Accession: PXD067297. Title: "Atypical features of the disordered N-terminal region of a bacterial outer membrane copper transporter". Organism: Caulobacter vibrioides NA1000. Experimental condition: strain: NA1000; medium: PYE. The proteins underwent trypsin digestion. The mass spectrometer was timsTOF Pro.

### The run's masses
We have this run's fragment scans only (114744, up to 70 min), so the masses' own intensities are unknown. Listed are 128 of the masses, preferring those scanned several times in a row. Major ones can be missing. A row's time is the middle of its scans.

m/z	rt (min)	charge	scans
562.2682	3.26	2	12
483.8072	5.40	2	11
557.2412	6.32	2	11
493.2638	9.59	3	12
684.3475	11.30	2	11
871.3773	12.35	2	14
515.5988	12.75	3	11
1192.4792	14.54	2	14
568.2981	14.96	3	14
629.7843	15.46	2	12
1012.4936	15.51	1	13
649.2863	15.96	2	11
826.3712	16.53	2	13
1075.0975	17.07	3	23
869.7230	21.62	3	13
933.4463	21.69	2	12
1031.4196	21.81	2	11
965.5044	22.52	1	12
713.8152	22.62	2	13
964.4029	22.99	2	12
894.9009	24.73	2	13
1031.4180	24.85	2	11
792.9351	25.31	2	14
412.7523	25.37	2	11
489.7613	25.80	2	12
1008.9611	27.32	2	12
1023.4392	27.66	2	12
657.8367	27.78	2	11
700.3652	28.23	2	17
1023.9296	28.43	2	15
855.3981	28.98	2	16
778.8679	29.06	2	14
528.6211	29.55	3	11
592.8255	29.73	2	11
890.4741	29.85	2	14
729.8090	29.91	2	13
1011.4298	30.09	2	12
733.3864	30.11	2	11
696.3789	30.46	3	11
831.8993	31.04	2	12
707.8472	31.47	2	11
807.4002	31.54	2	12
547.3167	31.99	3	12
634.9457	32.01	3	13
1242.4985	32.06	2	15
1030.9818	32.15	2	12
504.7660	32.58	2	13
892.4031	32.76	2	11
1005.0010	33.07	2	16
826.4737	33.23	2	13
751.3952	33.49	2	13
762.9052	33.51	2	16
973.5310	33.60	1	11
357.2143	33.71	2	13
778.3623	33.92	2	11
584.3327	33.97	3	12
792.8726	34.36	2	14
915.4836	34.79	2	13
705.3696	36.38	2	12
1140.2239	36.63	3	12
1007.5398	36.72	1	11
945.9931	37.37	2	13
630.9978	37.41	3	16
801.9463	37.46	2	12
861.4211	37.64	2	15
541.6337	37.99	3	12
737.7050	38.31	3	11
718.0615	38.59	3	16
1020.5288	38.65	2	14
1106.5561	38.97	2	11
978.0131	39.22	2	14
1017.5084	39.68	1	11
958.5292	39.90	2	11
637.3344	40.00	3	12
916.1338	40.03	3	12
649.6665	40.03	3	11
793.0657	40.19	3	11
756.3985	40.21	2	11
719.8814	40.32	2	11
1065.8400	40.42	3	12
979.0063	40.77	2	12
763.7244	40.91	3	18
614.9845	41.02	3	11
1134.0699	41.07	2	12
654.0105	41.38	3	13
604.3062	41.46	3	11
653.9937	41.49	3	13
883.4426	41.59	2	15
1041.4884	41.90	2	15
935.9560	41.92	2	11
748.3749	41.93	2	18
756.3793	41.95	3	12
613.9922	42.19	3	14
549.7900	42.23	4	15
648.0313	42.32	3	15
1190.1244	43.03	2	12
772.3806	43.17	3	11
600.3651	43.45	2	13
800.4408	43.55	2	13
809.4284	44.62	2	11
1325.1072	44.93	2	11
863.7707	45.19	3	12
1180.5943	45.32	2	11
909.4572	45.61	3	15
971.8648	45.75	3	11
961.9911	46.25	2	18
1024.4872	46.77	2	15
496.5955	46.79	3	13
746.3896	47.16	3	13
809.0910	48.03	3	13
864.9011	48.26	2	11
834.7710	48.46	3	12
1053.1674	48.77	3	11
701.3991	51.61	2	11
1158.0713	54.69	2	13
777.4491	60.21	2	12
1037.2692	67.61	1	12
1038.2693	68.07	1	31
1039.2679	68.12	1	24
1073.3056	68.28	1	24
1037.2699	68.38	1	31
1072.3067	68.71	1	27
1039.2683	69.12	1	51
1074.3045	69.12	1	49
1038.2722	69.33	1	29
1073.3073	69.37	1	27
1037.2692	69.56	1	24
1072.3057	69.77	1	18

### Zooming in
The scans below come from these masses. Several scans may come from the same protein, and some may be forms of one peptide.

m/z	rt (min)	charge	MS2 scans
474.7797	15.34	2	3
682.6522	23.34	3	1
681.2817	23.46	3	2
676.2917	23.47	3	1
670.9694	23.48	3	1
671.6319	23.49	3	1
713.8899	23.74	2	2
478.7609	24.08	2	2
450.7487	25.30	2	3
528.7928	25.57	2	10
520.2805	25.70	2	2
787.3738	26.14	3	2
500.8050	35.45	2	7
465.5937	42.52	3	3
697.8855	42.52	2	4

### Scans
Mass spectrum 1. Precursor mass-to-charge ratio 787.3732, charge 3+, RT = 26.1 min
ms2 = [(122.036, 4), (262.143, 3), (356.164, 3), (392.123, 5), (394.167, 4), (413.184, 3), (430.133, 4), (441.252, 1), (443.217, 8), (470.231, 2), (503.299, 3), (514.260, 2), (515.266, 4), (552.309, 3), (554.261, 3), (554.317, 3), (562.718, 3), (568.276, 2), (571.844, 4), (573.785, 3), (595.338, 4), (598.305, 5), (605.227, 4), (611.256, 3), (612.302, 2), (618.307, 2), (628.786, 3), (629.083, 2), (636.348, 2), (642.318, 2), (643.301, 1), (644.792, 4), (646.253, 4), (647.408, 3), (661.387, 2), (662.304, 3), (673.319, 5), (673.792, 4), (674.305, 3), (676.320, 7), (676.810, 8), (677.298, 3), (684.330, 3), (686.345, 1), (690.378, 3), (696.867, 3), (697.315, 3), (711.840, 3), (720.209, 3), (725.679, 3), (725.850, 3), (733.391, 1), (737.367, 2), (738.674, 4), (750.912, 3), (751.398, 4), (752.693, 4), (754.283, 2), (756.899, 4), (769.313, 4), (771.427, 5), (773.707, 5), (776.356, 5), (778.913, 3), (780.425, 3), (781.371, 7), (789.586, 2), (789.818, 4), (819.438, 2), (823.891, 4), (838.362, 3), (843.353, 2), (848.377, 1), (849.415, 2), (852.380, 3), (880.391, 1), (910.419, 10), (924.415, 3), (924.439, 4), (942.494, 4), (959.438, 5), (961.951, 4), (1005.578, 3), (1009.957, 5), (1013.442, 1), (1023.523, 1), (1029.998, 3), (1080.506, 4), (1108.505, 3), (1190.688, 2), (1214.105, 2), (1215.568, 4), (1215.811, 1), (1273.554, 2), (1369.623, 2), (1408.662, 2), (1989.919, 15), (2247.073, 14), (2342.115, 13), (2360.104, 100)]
Ion assignments: {"552.309": "y4", "910.419": "y8", "573.785": "y10++", "823.891": "y16++", "959.438": "y19++", "443.217": "b4", "514.260": "b5", "643.301": "b6", "676.320": "b14++", "725.850": "b15++", "697.315": "b7-NH3", "470.231": "b10-H2O++", "781.371": "p-H2O+++", "2360.104": "p"}
Sequence: DAK(cam)AAEATAAGAEHVGADDLYEK, 0.35

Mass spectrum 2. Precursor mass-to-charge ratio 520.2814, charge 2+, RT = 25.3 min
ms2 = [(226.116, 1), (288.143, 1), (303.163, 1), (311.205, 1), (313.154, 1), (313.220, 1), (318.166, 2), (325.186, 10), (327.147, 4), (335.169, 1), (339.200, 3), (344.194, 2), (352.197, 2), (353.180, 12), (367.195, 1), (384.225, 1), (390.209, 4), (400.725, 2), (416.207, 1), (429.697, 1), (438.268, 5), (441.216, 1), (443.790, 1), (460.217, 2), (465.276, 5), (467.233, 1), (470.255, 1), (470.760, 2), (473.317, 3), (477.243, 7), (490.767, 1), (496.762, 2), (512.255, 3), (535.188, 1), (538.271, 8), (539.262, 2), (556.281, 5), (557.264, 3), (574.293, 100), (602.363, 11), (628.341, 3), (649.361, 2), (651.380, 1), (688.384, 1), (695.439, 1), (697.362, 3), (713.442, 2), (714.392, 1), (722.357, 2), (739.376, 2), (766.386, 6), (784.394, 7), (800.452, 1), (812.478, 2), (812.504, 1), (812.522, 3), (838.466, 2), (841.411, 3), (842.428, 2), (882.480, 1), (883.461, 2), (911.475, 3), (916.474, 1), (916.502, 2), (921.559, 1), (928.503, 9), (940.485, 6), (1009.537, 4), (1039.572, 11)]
Ion assignments: {"390.209": "y4", "477.243": "y5", "574.293": "y6", "344.194": "y7++", "784.394": "y8", "883.461": "y9", "353.180": "b4", "460.217": "y5-NH3", "556.281": "y6-H2O", "557.264": "y6-NH3", "766.386": "y8-H2O", "335.169": "b4-H2O", "325.186": "a4"}
Sequence: GVVN(-nh3)LPSGTGR, 0.75

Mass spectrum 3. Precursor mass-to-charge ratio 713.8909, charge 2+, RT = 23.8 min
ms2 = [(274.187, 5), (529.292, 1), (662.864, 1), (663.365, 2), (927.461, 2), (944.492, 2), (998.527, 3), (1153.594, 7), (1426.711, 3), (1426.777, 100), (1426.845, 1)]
Ion assignments: {"274.187": "y2", "944.492": "y9", "529.292": "y10++", "1153.594": "b12", "927.461": "y9-NH3", "1426.777": "p"}
Sequence: GVVNLPSGTGRDVR, 0.60

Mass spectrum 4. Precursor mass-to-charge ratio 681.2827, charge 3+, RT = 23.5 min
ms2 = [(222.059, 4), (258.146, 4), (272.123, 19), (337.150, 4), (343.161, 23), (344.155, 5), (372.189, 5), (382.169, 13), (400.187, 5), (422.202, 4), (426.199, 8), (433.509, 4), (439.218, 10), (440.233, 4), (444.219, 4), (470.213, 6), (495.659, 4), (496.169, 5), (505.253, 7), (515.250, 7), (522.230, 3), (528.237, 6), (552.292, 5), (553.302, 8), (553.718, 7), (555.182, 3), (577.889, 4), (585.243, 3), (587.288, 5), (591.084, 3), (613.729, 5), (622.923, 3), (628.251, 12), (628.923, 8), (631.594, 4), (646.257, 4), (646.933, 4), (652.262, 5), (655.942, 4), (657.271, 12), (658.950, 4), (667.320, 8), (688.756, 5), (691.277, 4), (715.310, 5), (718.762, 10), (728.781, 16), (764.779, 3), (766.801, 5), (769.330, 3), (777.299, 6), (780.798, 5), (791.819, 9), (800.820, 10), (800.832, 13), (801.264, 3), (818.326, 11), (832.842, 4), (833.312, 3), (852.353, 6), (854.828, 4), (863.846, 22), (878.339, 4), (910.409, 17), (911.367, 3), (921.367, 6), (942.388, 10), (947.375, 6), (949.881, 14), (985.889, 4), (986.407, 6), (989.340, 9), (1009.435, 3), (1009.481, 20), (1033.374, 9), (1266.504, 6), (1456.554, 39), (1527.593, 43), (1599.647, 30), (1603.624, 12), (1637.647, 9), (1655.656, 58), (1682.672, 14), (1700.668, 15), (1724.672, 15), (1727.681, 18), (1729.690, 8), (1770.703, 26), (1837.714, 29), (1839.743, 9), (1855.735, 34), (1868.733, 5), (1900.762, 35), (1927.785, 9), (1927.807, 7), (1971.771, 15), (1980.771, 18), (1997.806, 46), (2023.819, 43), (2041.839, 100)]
Ion assignments: {"439.218": "y3", "552.292": "y4", "667.320": "y5", "910.409": "y8", "1009.481": "y9", "505.253": "y9++", "1456.554": "y13", "728.781": "y13++", "1527.593": "y14", "1770.703": "y17", "985.889": "y19++", "272.123": "b3", "343.161": "b4", "515.250": "b6", "1033.374": "b11", "1603.624": "b17", "258.146": "y2-H2O", "691.277": "y12-H2O++", "1682.672": "y16-NH3", "426.199": "b5-H2O", "2041.839": "p"}
Sequence: AAEATAAGAEHVGADDLYEK with an iron(III) ion in place of three protons (+52.911 Da); the site is not settled, 0.90

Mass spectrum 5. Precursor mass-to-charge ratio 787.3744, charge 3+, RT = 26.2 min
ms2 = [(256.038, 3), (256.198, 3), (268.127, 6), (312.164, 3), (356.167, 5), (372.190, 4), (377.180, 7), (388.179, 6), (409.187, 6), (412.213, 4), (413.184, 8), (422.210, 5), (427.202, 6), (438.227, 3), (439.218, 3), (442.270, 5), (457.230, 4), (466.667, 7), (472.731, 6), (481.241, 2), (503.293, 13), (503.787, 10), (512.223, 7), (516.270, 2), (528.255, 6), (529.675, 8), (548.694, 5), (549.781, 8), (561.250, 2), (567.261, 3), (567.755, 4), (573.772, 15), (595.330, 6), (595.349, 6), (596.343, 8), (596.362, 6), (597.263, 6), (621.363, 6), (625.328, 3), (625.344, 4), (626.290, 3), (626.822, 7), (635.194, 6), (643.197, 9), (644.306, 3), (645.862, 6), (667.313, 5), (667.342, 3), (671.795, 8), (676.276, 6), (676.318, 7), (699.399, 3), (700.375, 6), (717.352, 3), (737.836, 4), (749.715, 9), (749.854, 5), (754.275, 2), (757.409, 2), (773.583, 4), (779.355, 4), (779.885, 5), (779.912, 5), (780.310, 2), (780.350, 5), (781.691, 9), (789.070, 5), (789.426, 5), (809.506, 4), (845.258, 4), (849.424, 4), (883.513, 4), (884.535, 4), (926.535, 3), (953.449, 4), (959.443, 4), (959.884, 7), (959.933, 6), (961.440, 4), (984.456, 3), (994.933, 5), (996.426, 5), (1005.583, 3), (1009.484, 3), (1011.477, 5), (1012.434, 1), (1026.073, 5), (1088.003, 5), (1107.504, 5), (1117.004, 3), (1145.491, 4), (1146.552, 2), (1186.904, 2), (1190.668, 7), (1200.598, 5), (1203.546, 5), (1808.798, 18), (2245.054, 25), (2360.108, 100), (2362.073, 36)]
Ion assignments: {"439.218": "y3", "667.342": "y5", "427.202": "y7++", "1009.484": "y9", "1146.552": "y10", "573.772": "y10++", "737.836": "y14++", "959.443": "y19++", "2245.054": "y22", "372.190": "b3", "676.318": "b14++", "1808.798": "b19", "961.440": "b20++", "1107.504": "b22++", "626.290": "b6-NH3", "667.313": "b14-H2O++", "781.691": "p-NH3+++", "2360.108": "p"}
Sequence: DAK(cam)AAEATAAGAEHVGADDLYEK, 0.55 or (cam)-DAKAAEATAAGAEHVGADDLYEK, 0.05
The fragments leave the site open.

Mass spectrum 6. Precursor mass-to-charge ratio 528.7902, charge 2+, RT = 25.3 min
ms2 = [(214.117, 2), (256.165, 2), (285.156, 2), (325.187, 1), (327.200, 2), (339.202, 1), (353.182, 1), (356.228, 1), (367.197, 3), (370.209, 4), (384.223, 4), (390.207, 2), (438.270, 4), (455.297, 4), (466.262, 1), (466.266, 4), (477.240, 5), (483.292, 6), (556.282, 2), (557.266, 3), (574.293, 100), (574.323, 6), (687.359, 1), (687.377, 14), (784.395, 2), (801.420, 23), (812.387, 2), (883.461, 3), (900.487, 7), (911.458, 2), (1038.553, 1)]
Ion assignments: {"390.207": "y4", "477.240": "y5", "574.293": "y6", "687.377": "y7", "801.420": "y8", "900.487": "y9", "256.165": "b3", "370.209": "b4", "483.292": "b5", "556.282": "y6-H2O", "557.266": "y6-NH3", "784.395": "y8-NH3", "883.461": "y9-NH3", "353.182": "b4-NH3", "466.266": "b5-NH3", "455.297": "a5", "214.117": "int VN", "325.187": "int NLP", "327.200": "int VNL"}
Sequence: GVVNLPSGTGR, 0.99

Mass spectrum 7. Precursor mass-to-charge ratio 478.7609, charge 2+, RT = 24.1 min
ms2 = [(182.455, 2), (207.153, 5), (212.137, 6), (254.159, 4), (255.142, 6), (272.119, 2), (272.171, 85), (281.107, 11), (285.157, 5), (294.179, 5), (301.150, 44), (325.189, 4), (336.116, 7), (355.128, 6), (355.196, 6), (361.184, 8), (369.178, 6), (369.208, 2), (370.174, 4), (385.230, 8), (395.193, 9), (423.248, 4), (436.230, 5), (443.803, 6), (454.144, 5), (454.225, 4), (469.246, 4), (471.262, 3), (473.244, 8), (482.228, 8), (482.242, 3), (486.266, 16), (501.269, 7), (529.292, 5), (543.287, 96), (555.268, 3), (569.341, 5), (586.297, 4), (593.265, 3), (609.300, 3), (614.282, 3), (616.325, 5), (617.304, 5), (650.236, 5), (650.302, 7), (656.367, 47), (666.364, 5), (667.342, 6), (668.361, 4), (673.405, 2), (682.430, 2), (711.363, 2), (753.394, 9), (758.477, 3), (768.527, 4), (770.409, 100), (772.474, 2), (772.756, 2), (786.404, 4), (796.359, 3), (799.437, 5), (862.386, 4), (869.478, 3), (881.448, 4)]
Ion assignments: {"272.171": "y2", "486.266": "y4", "543.287": "y5", "656.367": "y6", "770.409": "y7", "869.478": "y8", "301.150": "b3", "471.262": "b5", "254.159": "y2-H2O", "255.142": "y2-NH3", "370.174": "y3-NH3", "469.246": "y4-NH3", "753.394": "y7-NH3", "454.225": "b5-NH3", "667.342": "b7-H2O", "285.157": "int NLG", "369.178": "int GVDP"}
Sequence: SVNLGVDPR, 0.99

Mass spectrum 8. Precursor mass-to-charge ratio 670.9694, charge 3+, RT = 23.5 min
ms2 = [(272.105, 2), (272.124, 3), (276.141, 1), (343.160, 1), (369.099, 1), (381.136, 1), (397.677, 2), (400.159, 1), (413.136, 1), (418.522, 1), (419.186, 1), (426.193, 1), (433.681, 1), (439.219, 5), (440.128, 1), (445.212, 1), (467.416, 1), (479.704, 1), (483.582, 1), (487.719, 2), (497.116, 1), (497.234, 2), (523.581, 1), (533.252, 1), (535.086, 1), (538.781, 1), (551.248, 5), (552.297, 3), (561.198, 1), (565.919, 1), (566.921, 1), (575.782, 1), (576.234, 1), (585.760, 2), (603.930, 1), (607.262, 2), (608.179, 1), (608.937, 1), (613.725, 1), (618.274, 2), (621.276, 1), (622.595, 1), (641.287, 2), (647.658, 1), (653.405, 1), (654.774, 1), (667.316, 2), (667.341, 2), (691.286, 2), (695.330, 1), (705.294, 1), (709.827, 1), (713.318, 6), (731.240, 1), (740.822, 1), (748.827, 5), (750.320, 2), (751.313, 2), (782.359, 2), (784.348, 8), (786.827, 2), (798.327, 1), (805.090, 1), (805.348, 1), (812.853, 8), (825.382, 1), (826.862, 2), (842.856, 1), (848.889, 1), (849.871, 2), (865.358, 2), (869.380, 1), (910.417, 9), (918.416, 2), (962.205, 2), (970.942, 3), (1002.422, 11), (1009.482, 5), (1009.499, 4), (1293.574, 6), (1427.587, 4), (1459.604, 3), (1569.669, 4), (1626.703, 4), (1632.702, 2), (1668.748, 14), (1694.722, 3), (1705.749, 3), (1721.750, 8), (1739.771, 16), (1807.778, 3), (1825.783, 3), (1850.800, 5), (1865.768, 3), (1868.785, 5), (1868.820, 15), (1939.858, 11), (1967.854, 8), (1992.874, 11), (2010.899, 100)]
Against scan 4, this peptide measures about 30.94 Da lighter. The peaks in common include that scan's b3, b4, y3, y4, y8 and y9. Shifted by that mass, divided by the ion's charge: scan 4's b11 to 1002.422, y13++ to 713.318, y17 to 1739.771.
Ion assignments: {"439.219": "y3", "552.297": "y4", "667.341": "y5", "782.359": "y6", "910.417": "y8", "1009.482": "y9", "713.318": "y13++", "748.827": "y14++", "784.348": "y15++", "1668.748": "y16", "1739.771": "y17", "1868.820": "y18", "1939.858": "y19", "272.124": "b3", "343.160": "b4", "865.358": "b10", "1002.422": "b11", "551.248": "b12++", "1459.604": "b16", "1721.750": "y17-H2O", "1850.800": "y18-H2O", "426.193": "b5-H2O", "497.234": "b6-H2O", "2010.899": "p"}
Sequence: AAEATAAGAEHVGADDLYEK and a sodium ion in place of a proton (+21.982 Da), position not fixed by the fragments, 0.90

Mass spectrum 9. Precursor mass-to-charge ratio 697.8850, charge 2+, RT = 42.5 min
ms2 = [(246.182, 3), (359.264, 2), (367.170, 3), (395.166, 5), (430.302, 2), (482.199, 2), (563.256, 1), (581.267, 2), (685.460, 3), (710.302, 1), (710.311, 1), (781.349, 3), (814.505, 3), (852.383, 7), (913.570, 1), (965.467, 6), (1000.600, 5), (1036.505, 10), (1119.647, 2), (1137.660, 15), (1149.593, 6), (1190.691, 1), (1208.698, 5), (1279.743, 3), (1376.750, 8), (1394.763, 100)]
Ion assignments: {"246.182": "y2", "359.264": "y3", "430.302": "y4", "685.460": "y7", "814.505": "y8", "913.570": "y9", "1000.600": "y10", "1137.660": "y11", "1208.698": "y12", "1279.743": "y13", "395.166": "b4", "482.199": "b5", "581.267": "b6", "710.311": "b7", "781.349": "b8", "852.383": "b9", "965.467": "b10", "1036.505": "b11", "1149.593": "b12", "1119.647": "y11-H2O", "1190.691": "y12-H2O", "563.256": "b6-H2O", "367.170": "a4", "1394.763": "p"}
Sequence: DAAHSVEAAIALVK, 0.99

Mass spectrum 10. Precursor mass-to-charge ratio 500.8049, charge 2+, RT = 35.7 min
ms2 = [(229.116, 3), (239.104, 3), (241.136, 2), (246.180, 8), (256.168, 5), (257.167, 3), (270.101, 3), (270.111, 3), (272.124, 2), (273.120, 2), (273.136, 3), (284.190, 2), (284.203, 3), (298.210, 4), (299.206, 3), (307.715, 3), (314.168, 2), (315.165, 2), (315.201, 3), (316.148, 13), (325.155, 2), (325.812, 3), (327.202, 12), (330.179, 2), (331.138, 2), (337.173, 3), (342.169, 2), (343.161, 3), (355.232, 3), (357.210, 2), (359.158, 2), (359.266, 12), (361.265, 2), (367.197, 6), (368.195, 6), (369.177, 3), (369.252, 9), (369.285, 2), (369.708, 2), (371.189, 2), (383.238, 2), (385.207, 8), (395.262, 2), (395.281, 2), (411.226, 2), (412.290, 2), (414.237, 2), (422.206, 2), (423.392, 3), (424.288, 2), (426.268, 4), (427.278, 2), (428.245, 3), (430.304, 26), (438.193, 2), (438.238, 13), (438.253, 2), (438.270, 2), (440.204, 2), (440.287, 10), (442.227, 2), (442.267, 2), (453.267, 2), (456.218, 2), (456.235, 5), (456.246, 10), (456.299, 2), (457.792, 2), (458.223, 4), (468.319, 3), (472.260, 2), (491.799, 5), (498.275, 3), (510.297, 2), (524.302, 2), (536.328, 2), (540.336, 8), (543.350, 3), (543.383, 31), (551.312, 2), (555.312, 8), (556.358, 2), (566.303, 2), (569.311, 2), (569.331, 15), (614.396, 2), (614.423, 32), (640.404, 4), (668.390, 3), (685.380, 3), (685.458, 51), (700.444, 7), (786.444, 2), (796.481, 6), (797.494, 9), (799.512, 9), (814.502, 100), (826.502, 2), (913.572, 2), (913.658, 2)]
Against scan 9, this peptide measures about 394.16 Da lighter. The peaks in common include scan 9's y2, y3, y4, y7, y8 and y9. Shifted by that mass: scan 9's b7 to 316.148 (b3 here), b9 to 458.223 (b5 here).
Ion assignments: {"246.180": "y2", "359.266": "y3", "430.304": "y4", "543.383": "y5", "614.423": "y6", "307.715": "y6++", "685.458": "y7", "814.502": "y8", "913.572": "y9", "316.148": "b3", "458.223": "b5", "412.290": "y4-H2O", "299.206": "y6-NH3++", "369.177": "b4-H2O", "491.799": "p-H2O++", "229.116": "int VE", "272.124": "int EAA", "298.210": "int IAL", "327.202": "int AAIA", "369.252": "int AIAL", "385.207": "int EAAI"}
Sequence: SVEAAIALVK, 0.99

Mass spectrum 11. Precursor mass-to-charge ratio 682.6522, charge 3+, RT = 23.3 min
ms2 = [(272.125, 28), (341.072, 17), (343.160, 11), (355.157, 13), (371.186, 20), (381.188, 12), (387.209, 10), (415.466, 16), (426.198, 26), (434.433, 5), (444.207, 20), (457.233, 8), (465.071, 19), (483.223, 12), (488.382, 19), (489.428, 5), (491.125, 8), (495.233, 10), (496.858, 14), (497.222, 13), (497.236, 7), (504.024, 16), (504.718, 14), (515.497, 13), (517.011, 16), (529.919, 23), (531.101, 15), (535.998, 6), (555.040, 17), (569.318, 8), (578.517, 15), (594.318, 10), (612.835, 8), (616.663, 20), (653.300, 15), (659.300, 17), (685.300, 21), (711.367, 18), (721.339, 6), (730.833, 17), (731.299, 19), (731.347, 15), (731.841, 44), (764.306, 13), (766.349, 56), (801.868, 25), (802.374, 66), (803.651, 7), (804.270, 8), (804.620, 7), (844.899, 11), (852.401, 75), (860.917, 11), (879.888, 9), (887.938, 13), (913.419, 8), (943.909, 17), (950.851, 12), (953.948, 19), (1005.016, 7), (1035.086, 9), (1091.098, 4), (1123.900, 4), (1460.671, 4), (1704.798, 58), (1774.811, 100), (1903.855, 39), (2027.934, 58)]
Ion assignments: {"1460.671": "y13", "730.833": "y13++", "766.349": "y14++", "801.868": "y15++", "852.401": "y16++", "1774.811": "y17", "1903.855": "y18", "272.125": "b3", "343.160": "b4", "444.207": "b5", "943.909": "y18-NH3++", "426.198": "b5-H2O", "497.236": "b6-H2O"}
Sequence: AAEATAAGAEH(cam)VGADDLYEK, 0.30

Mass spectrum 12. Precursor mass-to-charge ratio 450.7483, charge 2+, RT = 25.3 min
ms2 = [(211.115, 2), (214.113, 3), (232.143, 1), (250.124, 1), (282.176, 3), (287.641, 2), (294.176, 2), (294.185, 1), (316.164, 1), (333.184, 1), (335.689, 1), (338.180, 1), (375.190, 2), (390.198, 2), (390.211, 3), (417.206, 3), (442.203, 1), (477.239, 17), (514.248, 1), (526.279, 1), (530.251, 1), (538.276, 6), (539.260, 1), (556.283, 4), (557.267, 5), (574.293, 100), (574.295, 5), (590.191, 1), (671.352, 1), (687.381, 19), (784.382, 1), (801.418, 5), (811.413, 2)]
Relative to scan 6, the neutral mass is about 156.08 Da lighter. Shared peaks include scan 6's y4, y5, y6, y7 and y8.
Ion assignments: {"232.143": "y2", "333.184": "y3", "390.211": "y4", "477.239": "y5", "574.295": "y6", "687.381": "y7", "801.418": "y8", "316.164": "y3-NH3", "556.283": "y6-H2O", "557.267": "y6-NH3", "784.382": "y8-NH3"}
Sequence: VNLPSGTGR, 0.99

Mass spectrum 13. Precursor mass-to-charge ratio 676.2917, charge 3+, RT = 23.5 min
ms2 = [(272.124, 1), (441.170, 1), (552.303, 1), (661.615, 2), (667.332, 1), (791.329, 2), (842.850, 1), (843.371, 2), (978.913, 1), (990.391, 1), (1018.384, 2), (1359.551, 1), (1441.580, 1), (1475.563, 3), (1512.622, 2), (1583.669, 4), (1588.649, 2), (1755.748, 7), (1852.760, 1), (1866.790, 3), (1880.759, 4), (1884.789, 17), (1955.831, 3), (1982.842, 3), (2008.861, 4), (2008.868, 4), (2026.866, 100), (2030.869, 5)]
Compared with scan 4, this peptide measures about 14.97 Da lighter. Shared peaks include that scan's b3, y4 and y5. Moved by the same mass: that scan's b11 to 1018.384, b17 to 1588.649, y13 to 1441.580, y14 to 1512.622, y17 to 1755.748.
Ion assignments: {"552.303": "y4", "667.332": "y5", "1441.580": "y13", "1512.622": "y14", "1583.669": "y15", "842.850": "y16++", "1755.748": "y17", "1884.789": "y18", "1955.831": "y19", "272.124": "b3", "1018.384": "b11", "1475.563": "b16", "1588.649": "b17", "1880.759": "b19", "1866.790": "y18-H2O", "990.391": "a11", "1852.760": "a19", "2026.866": "p"}
Sequence: AAEATAAGAEHVGADDLYEK with a calcium ion in place of two protons (+37.947 Da); the site is not settled, 0.90

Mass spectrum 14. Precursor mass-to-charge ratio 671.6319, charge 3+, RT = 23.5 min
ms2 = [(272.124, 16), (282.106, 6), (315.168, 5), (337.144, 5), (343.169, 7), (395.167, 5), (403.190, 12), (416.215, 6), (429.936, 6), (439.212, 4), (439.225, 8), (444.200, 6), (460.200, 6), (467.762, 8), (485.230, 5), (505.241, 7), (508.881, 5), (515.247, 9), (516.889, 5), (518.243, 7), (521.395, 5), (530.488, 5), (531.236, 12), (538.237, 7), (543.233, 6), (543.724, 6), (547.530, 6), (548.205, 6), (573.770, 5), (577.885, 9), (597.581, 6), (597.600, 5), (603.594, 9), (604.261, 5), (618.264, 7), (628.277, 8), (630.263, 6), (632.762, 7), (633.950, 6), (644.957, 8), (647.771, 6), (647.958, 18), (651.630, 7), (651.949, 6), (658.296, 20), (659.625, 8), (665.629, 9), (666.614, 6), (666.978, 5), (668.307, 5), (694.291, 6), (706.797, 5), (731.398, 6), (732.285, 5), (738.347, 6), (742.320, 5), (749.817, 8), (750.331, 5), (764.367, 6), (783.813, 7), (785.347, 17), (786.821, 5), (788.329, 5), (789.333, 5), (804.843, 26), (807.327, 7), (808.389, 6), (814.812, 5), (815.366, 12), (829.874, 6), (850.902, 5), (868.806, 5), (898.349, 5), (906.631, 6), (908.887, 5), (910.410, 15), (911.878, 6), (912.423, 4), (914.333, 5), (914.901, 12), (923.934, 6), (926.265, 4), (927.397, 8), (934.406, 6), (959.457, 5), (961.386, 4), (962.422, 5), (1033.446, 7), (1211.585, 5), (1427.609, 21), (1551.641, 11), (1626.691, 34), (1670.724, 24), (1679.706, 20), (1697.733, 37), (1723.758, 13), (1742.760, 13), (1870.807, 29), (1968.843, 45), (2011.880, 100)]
Relative to scan 8, the neutral mass is about 1.99 Da heavier. The peaks in common include scan 8's b3, y3 and y8. Shifted by that mass, divided by the ion's charge: that scan's y14++ to 749.817, y15++ to 785.347, y16 to 1670.724, y18 to 1870.807.
Ion assignments: {"439.225": "y3", "910.410": "y8", "505.241": "y9++", "573.770": "y10++", "1427.609": "y13", "749.817": "y14++", "785.347": "y15++", "1670.724": "y16", "1870.807": "y18", "272.124": "b3", "444.200": "b5", "515.247": "b6", "1551.641": "y15-H2O", "1723.758": "y17-H2O", "927.397": "y18-NH3++", "962.422": "y19-H2O++", "543.233": "b12-H2O++", "416.215": "a5", "665.629": "p-H2O+++", "315.168": "int ATAA"}
Sequence: AAEATAAGAEHVGADDLYEK + an aluminium ion in place of three protons (+23.958 Da) (site open), 0.90

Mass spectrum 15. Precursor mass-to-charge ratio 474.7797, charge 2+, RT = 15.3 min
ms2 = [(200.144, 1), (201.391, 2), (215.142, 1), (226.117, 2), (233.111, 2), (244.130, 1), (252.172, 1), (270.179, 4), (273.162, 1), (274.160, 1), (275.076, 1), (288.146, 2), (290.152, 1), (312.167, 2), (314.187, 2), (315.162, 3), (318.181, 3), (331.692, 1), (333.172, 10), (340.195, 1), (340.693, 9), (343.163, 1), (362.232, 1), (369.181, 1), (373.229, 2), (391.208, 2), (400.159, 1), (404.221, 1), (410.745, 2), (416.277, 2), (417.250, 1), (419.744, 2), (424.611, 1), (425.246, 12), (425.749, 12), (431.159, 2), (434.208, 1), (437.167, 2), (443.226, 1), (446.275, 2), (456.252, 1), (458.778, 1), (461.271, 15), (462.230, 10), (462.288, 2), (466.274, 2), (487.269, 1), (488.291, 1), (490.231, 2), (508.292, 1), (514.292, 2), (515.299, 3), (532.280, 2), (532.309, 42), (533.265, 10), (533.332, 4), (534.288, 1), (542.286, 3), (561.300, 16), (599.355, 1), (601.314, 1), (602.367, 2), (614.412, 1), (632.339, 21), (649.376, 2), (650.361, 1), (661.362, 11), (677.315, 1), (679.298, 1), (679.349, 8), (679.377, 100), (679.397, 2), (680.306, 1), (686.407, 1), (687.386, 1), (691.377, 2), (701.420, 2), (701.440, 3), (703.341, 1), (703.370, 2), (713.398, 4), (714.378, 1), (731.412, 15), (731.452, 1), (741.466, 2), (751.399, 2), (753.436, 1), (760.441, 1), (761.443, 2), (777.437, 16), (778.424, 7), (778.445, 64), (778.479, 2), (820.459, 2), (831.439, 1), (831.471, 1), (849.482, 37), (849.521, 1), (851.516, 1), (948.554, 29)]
Ion assignments: {"333.172": "y3", "461.271": "y4", "532.309": "y5", "679.377": "y6", "340.195": "y6++", "778.445": "y7", "849.482": "y8", "425.246": "y8++", "270.179": "b3", "417.250": "b4", "488.291": "b5", "731.412": "b7", "315.162": "y3-H2O", "514.292": "y5-H2O", "661.362": "y6-H2O", "760.441": "y7-H2O", "831.471": "y8-H2O", "252.172": "b3-H2O", "599.355": "b6-NH3", "713.398": "b7-H2O", "714.378": "b7-NH3", "948.554": "p", "244.130": "int KD", "318.181": "int AVF", "446.275": "int VFAK", "425.749": "y8++ M+1"}
Sequence: VAVFAKDAK, 0.99

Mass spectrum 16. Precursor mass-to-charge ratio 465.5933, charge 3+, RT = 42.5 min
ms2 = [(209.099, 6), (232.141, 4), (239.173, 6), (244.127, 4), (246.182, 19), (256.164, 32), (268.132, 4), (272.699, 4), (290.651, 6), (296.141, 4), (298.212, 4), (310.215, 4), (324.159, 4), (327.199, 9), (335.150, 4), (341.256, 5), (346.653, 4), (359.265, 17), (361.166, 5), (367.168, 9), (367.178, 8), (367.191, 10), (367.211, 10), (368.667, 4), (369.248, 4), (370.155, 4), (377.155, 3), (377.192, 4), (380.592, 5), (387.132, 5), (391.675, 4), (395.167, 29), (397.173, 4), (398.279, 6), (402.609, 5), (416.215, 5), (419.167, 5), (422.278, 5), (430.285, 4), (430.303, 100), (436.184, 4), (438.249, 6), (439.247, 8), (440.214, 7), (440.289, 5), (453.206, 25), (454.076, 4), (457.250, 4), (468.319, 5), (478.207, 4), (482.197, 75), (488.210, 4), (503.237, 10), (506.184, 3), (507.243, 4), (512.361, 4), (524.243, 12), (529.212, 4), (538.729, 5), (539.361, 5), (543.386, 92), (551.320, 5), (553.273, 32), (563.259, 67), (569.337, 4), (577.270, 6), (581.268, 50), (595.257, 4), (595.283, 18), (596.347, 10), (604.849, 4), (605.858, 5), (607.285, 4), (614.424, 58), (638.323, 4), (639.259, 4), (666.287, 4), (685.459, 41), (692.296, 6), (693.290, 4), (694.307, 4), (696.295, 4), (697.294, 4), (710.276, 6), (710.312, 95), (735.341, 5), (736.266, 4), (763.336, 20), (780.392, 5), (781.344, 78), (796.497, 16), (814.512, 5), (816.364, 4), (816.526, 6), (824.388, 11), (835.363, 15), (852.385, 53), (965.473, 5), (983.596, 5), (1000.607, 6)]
The same neutral mass as scan 9, at another charge and at about the same time. Shared peaks include scan 9's b9, b10, y2, y3, y4, y7, y8 and y10.
Ion assignments: {"246.182": "y2", "359.265": "y3", "430.303": "y4", "543.386": "y5", "614.424": "y6", "685.459": "y7", "814.512": "y8", "1000.607": "y10", "569.337": "y11++", "604.849": "y12++", "395.167": "b4", "482.197": "b5", "581.268": "b6", "710.312": "b7", "781.344": "b8", "852.385": "b9", "965.473": "b10", "341.256": "y3-H2O", "796.497": "y8-H2O", "596.347": "y12-NH3++", "377.155": "b4-H2O", "563.259": "b6-H2O", "692.296": "b7-H2O", "346.653": "b7-H2O++", "763.336": "b8-H2O", "553.273": "a6", "824.388": "a9", "256.164": "int AAI", "298.212": "int IAL", "369.248": "int AIAL", "453.206": "int HSVE"}
Sequence: DAAHSVEAAIALVK, 0.99

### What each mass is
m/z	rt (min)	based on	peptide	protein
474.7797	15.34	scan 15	VAVFAKDAK	rplA
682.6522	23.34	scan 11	AAEATAAGAEH(cam)VGADDLYEK (only a guess)	rplA, if the peptide is right
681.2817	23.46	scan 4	AAEATAAGAEHVGADDLYEK and an iron(III) ion in place of three protons (+52.911 Da), position not fixed by the fragments	rplA
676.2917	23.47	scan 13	AAEATAAGAEHVGADDLYEK plus a calcium ion in place of two protons (+37.947 Da), site not determined	rplA
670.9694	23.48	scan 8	AAEATAAGAEHVGADDLYEK with a sodium ion in place of a proton (+21.982 Da); the site is not settled	rplA
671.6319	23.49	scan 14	AAEATAAGAEHVGADDLYEK, carrying an aluminium ion in place of three protons (+23.958 Da) at an undetermined site	rplA
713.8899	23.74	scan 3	GVVNLPSGTGRDVR (uncertain)	rplA, if the peptide is right
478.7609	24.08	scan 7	SVNLGVDPR	rplA
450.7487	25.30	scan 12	VNLPSGTGR	rplA
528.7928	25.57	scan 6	GVVNLPSGTGR	rplA
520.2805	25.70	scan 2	GVVN(-nh3)LPSGTGR (uncertain)	rplA, if the peptide is right
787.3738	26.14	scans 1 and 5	DAK(cam)AAEATAAGAEHVGADDLYEK (uncertain)	rplA, if the peptide is right
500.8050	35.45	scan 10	SVEAAIALVK	rplA
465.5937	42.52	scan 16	DAAHSVEAAIALVK	rplA
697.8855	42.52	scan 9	DAAHSVEAAIALVK	rplA

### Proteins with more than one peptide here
- Scans 4, 6, 7, 8, 9, 10, 12, 13, 14, 15 and 16: 7 peptides of Large ribosomal subunit protein uL1 (rplA, B8H0P3). These scans cover residues 16-29, 43-51, 59-69 and 73-101 of its 229 residues. Scans 1, 2, 3, 5 and 11 may belong here too.